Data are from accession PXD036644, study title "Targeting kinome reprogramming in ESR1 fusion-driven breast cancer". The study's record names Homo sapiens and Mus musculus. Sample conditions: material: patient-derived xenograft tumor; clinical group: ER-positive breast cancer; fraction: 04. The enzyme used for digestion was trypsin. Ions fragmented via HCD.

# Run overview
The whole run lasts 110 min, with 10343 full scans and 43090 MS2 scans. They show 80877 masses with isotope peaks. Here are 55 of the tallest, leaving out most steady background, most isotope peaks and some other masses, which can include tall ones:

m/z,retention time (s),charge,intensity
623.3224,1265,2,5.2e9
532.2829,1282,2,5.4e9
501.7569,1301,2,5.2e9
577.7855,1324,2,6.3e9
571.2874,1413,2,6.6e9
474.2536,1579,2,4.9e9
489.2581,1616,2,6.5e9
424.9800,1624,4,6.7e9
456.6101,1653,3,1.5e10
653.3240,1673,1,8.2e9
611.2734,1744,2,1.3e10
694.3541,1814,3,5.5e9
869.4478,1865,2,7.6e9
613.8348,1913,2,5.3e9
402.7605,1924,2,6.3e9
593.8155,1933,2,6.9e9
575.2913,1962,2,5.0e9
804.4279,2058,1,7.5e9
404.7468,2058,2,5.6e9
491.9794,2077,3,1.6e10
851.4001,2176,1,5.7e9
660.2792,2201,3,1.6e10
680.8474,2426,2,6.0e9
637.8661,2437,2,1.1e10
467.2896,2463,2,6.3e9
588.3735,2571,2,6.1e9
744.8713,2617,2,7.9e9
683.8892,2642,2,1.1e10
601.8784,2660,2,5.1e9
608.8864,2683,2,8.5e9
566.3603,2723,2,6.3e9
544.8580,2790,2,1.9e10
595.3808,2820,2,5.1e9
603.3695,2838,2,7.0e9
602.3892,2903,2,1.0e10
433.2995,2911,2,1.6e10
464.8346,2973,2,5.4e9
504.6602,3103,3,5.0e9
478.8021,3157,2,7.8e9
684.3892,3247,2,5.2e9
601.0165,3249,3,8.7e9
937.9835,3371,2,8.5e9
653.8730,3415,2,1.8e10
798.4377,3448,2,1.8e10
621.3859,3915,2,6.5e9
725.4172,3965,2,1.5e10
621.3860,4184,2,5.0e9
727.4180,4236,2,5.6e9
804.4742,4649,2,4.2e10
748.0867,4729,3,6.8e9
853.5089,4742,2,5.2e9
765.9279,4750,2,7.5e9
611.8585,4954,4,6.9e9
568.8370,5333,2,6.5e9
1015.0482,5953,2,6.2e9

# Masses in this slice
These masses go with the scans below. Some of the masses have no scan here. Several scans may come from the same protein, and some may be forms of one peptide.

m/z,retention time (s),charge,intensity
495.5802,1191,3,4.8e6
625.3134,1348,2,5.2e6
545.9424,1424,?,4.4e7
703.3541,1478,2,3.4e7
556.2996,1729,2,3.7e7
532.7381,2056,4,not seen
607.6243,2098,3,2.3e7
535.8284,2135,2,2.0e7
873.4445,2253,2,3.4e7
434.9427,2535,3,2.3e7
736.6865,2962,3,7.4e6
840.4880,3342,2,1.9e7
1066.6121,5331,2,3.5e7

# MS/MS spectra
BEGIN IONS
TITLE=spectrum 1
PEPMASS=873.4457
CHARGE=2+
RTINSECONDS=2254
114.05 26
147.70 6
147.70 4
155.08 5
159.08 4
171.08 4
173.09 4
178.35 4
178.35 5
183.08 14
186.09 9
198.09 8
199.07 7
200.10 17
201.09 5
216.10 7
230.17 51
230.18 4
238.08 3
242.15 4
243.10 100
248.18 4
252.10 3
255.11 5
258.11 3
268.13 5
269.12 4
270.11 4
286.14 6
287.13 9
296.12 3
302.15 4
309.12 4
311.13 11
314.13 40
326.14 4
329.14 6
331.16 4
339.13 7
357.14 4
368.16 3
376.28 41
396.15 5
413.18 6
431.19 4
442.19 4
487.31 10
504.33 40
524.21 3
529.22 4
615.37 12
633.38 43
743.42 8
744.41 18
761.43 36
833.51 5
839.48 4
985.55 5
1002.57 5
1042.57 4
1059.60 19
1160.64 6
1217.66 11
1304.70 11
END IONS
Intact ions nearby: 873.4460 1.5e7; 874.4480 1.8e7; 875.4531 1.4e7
Annotated peaks: 376.28 -> y1+, 504.33 -> y2+, 633.38 -> y3+, 761.43 -> y4+, 1002.57 -> y6+, 1059.60 -> y7+, 1160.64 -> y8+, 1217.66 -> y9+, 1304.70 -> y10+, 114.05 -> b1+, 243.10 -> b2+, 314.13 -> b3+, 442.19 -> b4+, 529.22 -> b5+, 487.31 -> y2-NH3+, 615.37 -> y3-H2O+, 743.42 -> y4-H2O+, 744.41 -> y4-NH3+, 985.55 -> y6-NH3+, 1042.57 -> y7-NH3+, 296.12 -> b3-H2O+, 286.14 -> a3+, 159.08 -> int(GT), 173.09 -> int(EA-CO), 183.08 -> int(EA-H2O), 186.09 -> int(GQ), 198.09 -> int(QS-H2O), 200.10 -> int(AQ), 201.09 -> int(EA), 216.10 -> int(QS), 242.15 -> int(QL), 258.11 -> int(QE), 269.12 -> int(AQS-H2O), 287.13 -> int(AQS), 311.13 -> int(EAQ-H2O), 329.14 -> int(EAQ), 230.17 -> cleaved tag
Proposed sequence: [Acetyl]-AEAQSGTGQLQEQK[TMT6plex]
Est. probability: 0.99
From: AP-4 complex accessory subunit RUSC1 (RUSC1, Q9BVN2, Homo sapiens)

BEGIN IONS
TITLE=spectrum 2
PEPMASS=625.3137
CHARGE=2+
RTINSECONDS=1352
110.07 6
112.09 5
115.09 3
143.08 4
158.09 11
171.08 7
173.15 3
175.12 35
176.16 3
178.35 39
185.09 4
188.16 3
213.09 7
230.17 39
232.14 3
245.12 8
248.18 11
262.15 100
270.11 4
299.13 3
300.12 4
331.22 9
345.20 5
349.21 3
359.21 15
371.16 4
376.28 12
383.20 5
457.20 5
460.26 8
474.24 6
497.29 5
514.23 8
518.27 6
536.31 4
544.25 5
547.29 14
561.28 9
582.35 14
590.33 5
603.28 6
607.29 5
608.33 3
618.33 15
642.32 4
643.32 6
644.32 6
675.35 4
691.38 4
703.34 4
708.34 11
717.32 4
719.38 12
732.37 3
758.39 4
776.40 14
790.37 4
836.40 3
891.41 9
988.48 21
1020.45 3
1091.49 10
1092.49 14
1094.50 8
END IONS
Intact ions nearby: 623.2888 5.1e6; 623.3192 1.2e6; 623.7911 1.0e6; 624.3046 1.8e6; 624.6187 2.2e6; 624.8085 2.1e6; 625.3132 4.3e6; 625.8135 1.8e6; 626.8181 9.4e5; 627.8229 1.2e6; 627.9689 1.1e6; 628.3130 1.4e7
Annotated peaks: 175.12 -> y1+, 262.15 -> y2+, 703.34 -> y7+, 790.37 -> y8+, 891.41 -> y9+, 359.21 -> b1+, 460.26 -> b2+, 547.29 -> b3+, 618.33 -> b4+, 719.38 -> b5+, 776.40 -> b6+, 988.48 -> b8+, 158.09 -> y1-NH3+, 245.12 -> y2-NH3+, 457.20 -> y4-NH3+, 514.23 -> y5-NH3+, 758.39 -> b6-H2O+, 331.22 -> a1+, 590.33 -> a4+, 691.38 -> a5+, 185.09 -> int(PD-CO), 213.09 -> int(PD), 270.11 -> int(GPD), 300.12 -> int(PDS), 371.16 -> int(TGPD), 112.09 -> immonium R-NH3, 230.17 -> cleaved tag
Proposed sequence: [TMT6plex]-ETSATGPDSR
Est. probability: 0.99
From: Selenocysteine insertion sequence-binding protein 2-like (Secisbp2l, Q6A098, Mus musculus)

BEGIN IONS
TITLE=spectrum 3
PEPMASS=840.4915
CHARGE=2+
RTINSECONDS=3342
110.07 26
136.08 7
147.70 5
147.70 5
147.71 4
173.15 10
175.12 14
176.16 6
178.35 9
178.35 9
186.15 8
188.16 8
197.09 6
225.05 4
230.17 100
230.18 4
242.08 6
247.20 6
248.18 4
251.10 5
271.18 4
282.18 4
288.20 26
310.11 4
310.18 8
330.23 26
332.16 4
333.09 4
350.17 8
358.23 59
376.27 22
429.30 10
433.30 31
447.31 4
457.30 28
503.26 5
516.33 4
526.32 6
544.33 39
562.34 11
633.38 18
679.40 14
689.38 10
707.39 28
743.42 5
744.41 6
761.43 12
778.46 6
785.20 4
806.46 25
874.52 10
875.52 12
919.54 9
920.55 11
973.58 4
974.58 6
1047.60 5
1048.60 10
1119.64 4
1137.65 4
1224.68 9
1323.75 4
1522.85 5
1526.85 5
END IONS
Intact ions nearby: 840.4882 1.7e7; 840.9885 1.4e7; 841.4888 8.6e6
Annotated peaks: 376.27 -> y1+, 433.30 -> y2+, 562.34 -> y3+, 633.38 -> y4+, 761.43 -> y5+, 874.52 -> y6+, 973.58 -> y7+, 358.23 -> b1+, 457.30 -> b2+, 544.33 -> b3+, 707.39 -> b4+, 806.46 -> b5+, 919.54 -> b6+, 1047.60 -> b7+, 743.42 -> y5-H2O+, 744.41 -> y5-NH3+, 526.32 -> b3-H2O+, 689.38 -> b4-H2O+, 330.23 -> a1+, 429.30 -> a2+, 516.33 -> a3+, 679.40 -> a4+, 778.46 -> a5+, 251.10 -> int(SY), 332.16 -> int(VSY-H2O), 350.17 -> int(VSY), 136.08 -> immonium Y, 230.17 -> cleaved tag
Proposed sequence: [TMT6plex]-QVSYVIQAEGK[TMT6plex]
Est. probability: 0.99
From: Disintegrin and metalloproteinase domain-containing protein 9 (ADAM9, Q13443, Homo sapiens)

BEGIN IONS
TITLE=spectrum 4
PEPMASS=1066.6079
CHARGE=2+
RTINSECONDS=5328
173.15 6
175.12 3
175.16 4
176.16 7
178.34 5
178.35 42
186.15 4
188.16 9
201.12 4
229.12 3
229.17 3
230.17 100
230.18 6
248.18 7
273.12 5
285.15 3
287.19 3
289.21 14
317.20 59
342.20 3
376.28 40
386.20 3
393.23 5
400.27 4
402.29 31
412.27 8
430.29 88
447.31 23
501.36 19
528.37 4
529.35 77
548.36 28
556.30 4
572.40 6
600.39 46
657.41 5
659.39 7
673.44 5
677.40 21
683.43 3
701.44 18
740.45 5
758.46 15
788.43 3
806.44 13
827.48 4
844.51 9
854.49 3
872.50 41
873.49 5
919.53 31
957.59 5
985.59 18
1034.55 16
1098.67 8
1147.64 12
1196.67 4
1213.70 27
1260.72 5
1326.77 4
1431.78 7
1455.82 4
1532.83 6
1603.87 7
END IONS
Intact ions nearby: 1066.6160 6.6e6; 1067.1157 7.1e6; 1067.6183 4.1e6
Annotated peaks: 376.28 -> y1+, 447.31 -> y2+, 548.36 -> y3+, 677.40 -> y4+, 806.44 -> y5+, 919.53 -> y6+, 1034.55 -> y7+, 1147.64 -> y8+, 1260.72 -> y9+, 1431.78 -> y11+, 1532.83 -> y12+, 1603.87 -> y13+, 317.20 -> b1+, 430.29 -> b2+, 529.35 -> b3+, 600.39 -> b4+, 701.44 -> b5+, 758.46 -> b6+, 872.50 -> b7+, 985.59 -> b8+, 1098.67 -> b9+, 1213.70 -> b10+, 1326.77 -> b11+, 1455.82 -> b12+, 659.39 -> y4-H2O+, 788.43 -> y5-H2O+, 412.27 -> b2-H2O+, 683.43 -> b5-H2O+, 740.45 -> b6-H2O+, 854.49 -> b7-H2O+, 1196.67 -> b10-NH3+, 289.21 -> a1+, 402.29 -> a2+, 501.36 -> a3+, 572.40 -> a4+, 673.44 -> a5+, 844.51 -> a7+, 957.59 -> a8+, 201.12 -> int(LD-CO), 229.12 -> int(LD), 273.12 -> int(TGN), 285.15 -> int(GNL), 342.20 -> int(LLD), 386.20 -> int(TGNL), 230.17 -> cleaved tag
Proposed sequence: [TMT6plex]-SLVATGNLLDLEETAK[TMT6plex]
Est. probability: 0.99
From: Low density lipoprotein receptor adapter protein 1 (LDLRAP1, Q5SW96, Homo sapiens)

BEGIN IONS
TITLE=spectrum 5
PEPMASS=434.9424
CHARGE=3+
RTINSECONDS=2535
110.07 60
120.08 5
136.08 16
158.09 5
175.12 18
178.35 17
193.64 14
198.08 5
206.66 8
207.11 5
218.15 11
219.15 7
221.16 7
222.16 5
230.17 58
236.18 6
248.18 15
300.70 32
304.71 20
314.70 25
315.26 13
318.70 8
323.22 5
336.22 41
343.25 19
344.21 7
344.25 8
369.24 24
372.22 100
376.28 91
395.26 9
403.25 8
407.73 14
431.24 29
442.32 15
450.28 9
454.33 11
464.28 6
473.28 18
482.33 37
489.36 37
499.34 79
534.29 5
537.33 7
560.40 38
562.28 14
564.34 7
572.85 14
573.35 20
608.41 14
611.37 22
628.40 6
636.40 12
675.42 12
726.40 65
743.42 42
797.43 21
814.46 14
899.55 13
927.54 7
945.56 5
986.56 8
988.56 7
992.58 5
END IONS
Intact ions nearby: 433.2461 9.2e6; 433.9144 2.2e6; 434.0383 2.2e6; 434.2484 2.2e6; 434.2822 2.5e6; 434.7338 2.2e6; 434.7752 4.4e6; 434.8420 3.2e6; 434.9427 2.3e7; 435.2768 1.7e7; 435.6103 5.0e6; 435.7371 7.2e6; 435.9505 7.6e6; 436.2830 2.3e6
Annotated peaks: 376.28 -> y1+, 489.36 -> y2+, 560.40 -> y3+, 675.42 -> y4+, 193.64 -> b1++, 628.40 -> b3+, 314.70 -> b3++, 743.42 -> b4+, 372.22 -> b4++, 814.46 -> b5+, 407.73 -> b5++, 927.54 -> b6+, 464.28 -> b6++, 482.33 -> b2-NH3+, 611.37 -> b3-NH3+, 726.40 -> b4-NH3+, 797.43 -> b5-NH3+, 899.55 -> a6+, 230.17 -> cleaved tag
Proposed sequence: [TMT6plex]-RLEDALK[TMT6plex]
Est. probability: 0.99
From: Transmembrane protein 214 (Tmem214, Q8BM55, Mus musculus)

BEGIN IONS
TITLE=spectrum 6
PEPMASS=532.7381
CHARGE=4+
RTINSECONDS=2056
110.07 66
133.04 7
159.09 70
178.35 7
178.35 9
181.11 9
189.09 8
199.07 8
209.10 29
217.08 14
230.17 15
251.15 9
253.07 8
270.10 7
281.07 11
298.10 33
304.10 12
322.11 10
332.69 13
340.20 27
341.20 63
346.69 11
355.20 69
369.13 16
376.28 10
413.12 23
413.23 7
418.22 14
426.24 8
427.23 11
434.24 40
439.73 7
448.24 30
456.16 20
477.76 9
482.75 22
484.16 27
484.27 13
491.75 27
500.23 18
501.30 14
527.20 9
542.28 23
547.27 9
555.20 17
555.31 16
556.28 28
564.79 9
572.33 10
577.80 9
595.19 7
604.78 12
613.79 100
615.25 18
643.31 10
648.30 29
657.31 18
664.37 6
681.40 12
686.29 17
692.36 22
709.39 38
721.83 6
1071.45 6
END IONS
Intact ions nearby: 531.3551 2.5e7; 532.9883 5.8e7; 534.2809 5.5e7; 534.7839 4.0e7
Annotated peaks: 340.20 -> y3+, 500.23 -> y4+, 615.25 -> y5+, 686.29 -> y6+, 501.30 -> b2+, 251.15 -> b2++, 572.33 -> b3+, 709.39 -> b4+, 355.20 -> b4++, 448.24 -> b5++, 491.75 -> b6++, 556.28 -> b7++, 613.79 -> b8++, 657.31 -> b9++, 721.83 -> b10++, 484.27 -> b2-NH3+, 555.31 -> b3-NH3+, 692.36 -> b4-NH3+, 346.69 -> b4-NH3++, 439.73 -> b5-NH3++, 482.75 -> b6-H2O++, 547.27 -> b7-H2O++, 604.78 -> b8-H2O++, 648.30 -> b9-H2O++, 681.40 -> a4+, 181.11 -> int(AH-CO), 189.09 -> int(SE-CO), 199.07 -> int(SE-H2O), 209.10 -> int(AH), 217.08 -> int(SE), 270.10 -> int(C[Carbamidomethyl]H-CO), 298.10 -> int(C[Carbamidomethyl]H), 369.13 -> int(C[Carbamidomethyl]HA), 413.12 -> int(DC[Carbamidomethyl]H), 484.16 -> int(ADC[Carbamidomethyl]H), 110.07 -> immonium H, 133.04 -> immonium C(cam), 159.09 -> immonium W, 230.17 -> cleaved tag
Proposed sequence: [TMT6plex]-RDAHWSEDSEADC[Carbamidomethyl]HAL
Est. probability: 0.99
From: ADP-ribose pyrophosphatase, mitochondrial (NUDT9, Q9BW91, Homo sapiens)

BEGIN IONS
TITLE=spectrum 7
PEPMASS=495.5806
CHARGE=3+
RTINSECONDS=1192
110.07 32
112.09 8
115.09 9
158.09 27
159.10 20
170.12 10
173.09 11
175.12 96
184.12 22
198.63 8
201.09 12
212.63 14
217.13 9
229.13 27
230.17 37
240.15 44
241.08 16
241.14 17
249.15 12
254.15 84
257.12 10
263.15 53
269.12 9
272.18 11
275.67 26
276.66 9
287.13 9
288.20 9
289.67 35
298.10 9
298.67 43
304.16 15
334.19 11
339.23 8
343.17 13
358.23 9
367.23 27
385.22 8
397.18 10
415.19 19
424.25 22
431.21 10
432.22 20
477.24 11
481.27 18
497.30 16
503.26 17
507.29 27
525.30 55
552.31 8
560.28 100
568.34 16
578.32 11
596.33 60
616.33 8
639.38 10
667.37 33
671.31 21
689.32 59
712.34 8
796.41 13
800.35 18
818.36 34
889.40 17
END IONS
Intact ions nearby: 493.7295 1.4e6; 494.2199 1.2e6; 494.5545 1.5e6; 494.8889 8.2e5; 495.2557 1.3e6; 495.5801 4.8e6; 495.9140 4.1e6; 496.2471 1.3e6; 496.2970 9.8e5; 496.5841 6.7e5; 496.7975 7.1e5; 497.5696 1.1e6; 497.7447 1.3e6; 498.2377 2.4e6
Annotated peaks: 175.12 -> y1+, 304.16 -> y2+, 432.22 -> y3+, 503.26 -> y4+, 560.28 -> y5+, 689.32 -> y6+, 818.36 -> y7+, 889.40 -> y8+, 367.23 -> b1+, 184.12 -> b1++, 424.25 -> b2+, 212.63 -> b2++, 525.30 -> b3+, 263.15 -> b3++, 596.33 -> b4+, 298.67 -> b4++, 667.37 -> b5+, 334.19 -> b5++, 796.41 -> b6+, 158.09 -> y1-NH3+, 287.13 -> y2-NH3+, 415.19 -> y3-NH3+, 671.31 -> y6-H2O+, 800.35 -> y7-H2O+, 507.29 -> b3-H2O+, 254.15 -> b3-H2O++, 578.32 -> b4-H2O+, 289.67 -> b4-H2O++, 339.23 -> a1+, 497.30 -> a3+, 568.34 -> a4+, 639.38 -> a5+, 173.09 -> int(TA), 201.09 -> int(AE), 257.12 -> int(GAQ), 110.07 -> immonium H, 112.09 -> immonium R-NH3, 230.17 -> cleaved tag
Proposed sequence: [TMT6plex]-HGTAAEEGAQER
Est. probability: 0.99
From: AP-4 complex accessory subunit RUSC1 (RUSC1, Q9BVN2, Homo sapiens)

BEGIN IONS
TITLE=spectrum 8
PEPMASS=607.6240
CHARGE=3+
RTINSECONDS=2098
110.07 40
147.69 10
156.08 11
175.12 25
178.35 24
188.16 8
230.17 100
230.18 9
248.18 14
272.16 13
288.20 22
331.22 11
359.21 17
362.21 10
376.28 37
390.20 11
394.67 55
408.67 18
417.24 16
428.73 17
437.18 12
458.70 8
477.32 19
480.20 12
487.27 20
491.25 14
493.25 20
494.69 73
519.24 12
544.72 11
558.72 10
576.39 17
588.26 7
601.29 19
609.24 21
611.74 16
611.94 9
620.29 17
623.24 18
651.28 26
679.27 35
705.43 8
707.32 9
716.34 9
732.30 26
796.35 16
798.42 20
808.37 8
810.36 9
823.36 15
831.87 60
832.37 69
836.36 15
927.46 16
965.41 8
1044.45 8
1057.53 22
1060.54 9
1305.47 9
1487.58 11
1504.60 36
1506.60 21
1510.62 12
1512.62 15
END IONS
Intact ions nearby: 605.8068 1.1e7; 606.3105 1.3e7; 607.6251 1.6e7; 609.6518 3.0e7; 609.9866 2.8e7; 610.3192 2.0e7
Annotated peaks: 376.28 -> y1+, 477.32 -> y2+, 576.39 -> y3+, 705.43 -> y4+, 428.73 -> y5++, 493.25 -> y6++, 601.29 -> y8++, 716.34 -> y10++, 390.20 -> b1+, 491.25 -> b2+, 620.29 -> b3+, 707.32 -> b4+, 836.36 -> b5+, 965.41 -> b6+, 362.21 -> a1+, 808.37 -> a5+, 230.17 -> cleaved tag
Proposed sequence: [TMT6plex]-C[Carbamidomethyl]TESEEEEVTK[TMT6plex], carrying a sodium ion in place of a proton (+21.982 Da) at an undetermined site
Est. probability: 0.90
From: Ubiquitin carboxyl-terminal hydrolase 14 (USP14, P54578, Homo sapiens)

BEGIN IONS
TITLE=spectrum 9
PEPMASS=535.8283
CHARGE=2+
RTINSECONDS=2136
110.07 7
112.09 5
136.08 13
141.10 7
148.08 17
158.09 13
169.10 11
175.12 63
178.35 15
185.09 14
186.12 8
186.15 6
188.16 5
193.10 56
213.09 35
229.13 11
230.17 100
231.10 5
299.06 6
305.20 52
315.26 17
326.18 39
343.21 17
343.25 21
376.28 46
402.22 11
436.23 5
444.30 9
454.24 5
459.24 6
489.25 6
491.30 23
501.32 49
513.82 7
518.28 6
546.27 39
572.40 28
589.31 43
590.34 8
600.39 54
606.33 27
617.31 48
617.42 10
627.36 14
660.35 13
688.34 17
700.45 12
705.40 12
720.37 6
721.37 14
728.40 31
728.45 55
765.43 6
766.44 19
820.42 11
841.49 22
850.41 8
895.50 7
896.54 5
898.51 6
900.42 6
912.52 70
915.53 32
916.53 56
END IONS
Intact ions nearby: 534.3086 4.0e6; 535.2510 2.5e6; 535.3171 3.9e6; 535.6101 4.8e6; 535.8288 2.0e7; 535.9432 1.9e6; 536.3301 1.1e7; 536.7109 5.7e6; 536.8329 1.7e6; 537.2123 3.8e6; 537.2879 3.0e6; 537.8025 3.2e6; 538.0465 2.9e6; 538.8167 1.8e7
Annotated peaks: 175.12 -> y1+, 343.21 -> y3+, 627.36 -> y6+, 728.40 -> y7+, 343.25 -> b1+, 444.30 -> b2+, 501.32 -> b3+, 600.39 -> b4+, 728.45 -> b5+, 896.54 -> b7+, 158.09 -> y1-NH3+, 229.13 -> y2-NH3+, 326.18 -> y3-NH3+, 454.24 -> y4-NH3+, 315.26 -> a1+, 572.40 -> a4+, 700.45 -> a5+, 112.09 -> immonium R-NH3, 230.17 -> cleaved tag
Proposed sequence: [TMT6plex]-LTGVQPAR
Est. probability: 0.99
From: Ubiquitin carboxyl-terminal hydrolase 14 (USP14, P54578, Homo sapiens)

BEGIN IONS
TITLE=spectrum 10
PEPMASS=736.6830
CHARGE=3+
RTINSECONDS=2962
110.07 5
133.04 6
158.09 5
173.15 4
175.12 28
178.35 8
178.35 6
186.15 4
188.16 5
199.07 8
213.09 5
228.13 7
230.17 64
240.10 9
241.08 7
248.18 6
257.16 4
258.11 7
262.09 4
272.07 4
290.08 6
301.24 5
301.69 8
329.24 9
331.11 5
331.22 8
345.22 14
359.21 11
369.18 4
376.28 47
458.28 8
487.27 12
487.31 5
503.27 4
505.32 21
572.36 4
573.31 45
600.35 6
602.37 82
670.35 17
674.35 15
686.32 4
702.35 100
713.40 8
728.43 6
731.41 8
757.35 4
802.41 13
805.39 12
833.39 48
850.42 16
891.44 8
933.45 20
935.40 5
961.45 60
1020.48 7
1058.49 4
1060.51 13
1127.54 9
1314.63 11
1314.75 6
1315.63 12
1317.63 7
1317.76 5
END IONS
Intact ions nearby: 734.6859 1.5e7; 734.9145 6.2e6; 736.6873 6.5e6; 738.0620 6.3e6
Annotated peaks: 376.28 -> y1+, 505.32 -> y2+, 602.37 -> y3+, 301.69 -> y3++, 731.41 -> y4+, 891.44 -> y5+, 1020.48 -> y6+, 329.24 -> b1+, 458.28 -> b2+, 573.31 -> b3+, 702.35 -> b4+, 833.39 -> b5+, 961.45 -> b6+, 1060.51 -> b7+, 487.31 -> y2-H2O+, 713.40 -> y4-H2O+, 301.24 -> a1+, 674.35 -> a4+, 805.39 -> a5+, 933.45 -> a6+, 228.13 -> int(QV), 240.10 -> int(QE-H2O), 258.11 -> int(QE), 262.09 -> int(EC[Carbamidomethyl]-CO), 272.07 -> int(EC[Carbamidomethyl]-H2O), 290.08 -> int(EC[Carbamidomethyl]), 133.04 -> immonium C(cam), 230.17 -> cleaved tag
Proposed sequence: [TMT6plex]-VEDEMQVQEC[Carbamidomethyl]EPEK[TMT6plex]
Est. probability: 0.90
From: KN motif and ankyrin repeat domain-containing protein 1 (KANK1, Q14678, Homo sapiens)

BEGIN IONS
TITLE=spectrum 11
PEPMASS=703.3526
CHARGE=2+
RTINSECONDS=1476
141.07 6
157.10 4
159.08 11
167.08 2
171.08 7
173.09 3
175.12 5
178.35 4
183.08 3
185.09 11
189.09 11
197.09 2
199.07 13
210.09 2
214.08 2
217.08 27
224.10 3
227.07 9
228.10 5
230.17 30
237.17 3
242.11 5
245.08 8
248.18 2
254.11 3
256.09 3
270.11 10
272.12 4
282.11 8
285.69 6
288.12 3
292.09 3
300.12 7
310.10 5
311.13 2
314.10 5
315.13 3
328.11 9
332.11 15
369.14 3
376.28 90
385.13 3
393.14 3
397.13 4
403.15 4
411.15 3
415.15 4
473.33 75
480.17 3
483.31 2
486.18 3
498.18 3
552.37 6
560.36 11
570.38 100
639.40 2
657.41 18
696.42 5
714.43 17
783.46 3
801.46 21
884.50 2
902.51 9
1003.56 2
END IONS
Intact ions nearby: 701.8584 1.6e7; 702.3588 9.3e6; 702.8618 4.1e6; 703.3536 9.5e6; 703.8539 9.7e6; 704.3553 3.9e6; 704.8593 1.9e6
Annotated peaks: 376.28 -> y1+, 473.33 -> y2+, 570.38 -> y3+, 657.41 -> y4+, 714.43 -> y5+, 801.46 -> y6+, 902.51 -> y7+, 1003.56 -> y8+, 159.08 -> b2+, 288.12 -> b3+, 403.15 -> b4+, 552.37 -> y3-H2O+, 639.40 -> y4-H2O+, 696.42 -> y5-H2O+, 783.46 -> y6-H2O+, 884.50 -> y7-H2O+, 141.07 -> b2-H2O+, 270.11 -> b3-H2O+, 385.13 -> b4-H2O+, 486.18 -> b5-H2O+, 157.10 -> int(SP-CO), 167.08 -> int(SP-H2O), 171.08 -> int(TS-H2O), 185.09 -> int(SP), 189.09 -> int(TS), 199.07 -> int(SE-H2O), 217.08 -> int(SE), 224.10 -> int(GSP-H2O), 227.07 -> int(ED-H2O), 242.11 -> int(GSP), 245.08 -> int(ED), 314.10 -> int(SED-H2O), 332.11 -> int(SED), 230.17 -> cleaved tag
Proposed sequence: ASEDTTSGSPPK[TMT6plex]
Est. probability: 0.99
From: Apoptosis inhibitor 5 (API5, Q9BZZ5, Homo sapiens)

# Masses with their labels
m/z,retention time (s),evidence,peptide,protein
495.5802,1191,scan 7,[TMT6plex]-HGTAAEEGAQER,RUSC1
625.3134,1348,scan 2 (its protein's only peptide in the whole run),[TMT6plex]-ETSATGPDSR,Secisbp2l (rests on one peptide)
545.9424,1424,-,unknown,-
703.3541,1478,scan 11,ASEDTTSGSPPK[TMT6plex],API5
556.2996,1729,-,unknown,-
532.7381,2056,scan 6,[TMT6plex]-RDAHWSEDSEADC[Carbamidomethyl]HAL,NUDT9
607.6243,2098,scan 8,"[TMT6plex]-C[Carbamidomethyl]TESEEEEVTK[TMT6plex], carrying a sodium ion in place of a proton (+21.982 Da) at an undetermined site",USP14
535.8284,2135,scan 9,[TMT6plex]-LTGVQPAR,USP14
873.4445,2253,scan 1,[Acetyl]-AEAQSGTGQLQEQK[TMT6plex],RUSC1
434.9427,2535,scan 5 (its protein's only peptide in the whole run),[TMT6plex]-RLEDALK[TMT6plex],Tmem214 (rests on one peptide)
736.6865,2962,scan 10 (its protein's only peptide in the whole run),[TMT6plex]-VEDEMQVQEC[Carbamidomethyl]EPEK[TMT6plex],KANK1 (rests on one peptide)
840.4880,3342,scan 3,[TMT6plex]-QVSYVIQAEGK[TMT6plex],ADAM9
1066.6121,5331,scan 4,[TMT6plex]-SLVATGNLLDLEETAK[TMT6plex],LDLRAP1

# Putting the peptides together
- Scans 1 and 7: 2 peptides of AP-4 complex accessory subunit RUSC1 (RUSC1, Q9BVN2, Homo sapiens). These scans cover residues 471-484 and 758-769 of its 902 residues.
- Scans 8 and 9: 2 peptides of Ubiquitin carboxyl-terminal hydrolase 14 (USP14, P54578, Homo sapiens). These scans cover residues 36-43 and 257-267 of its 494 residues.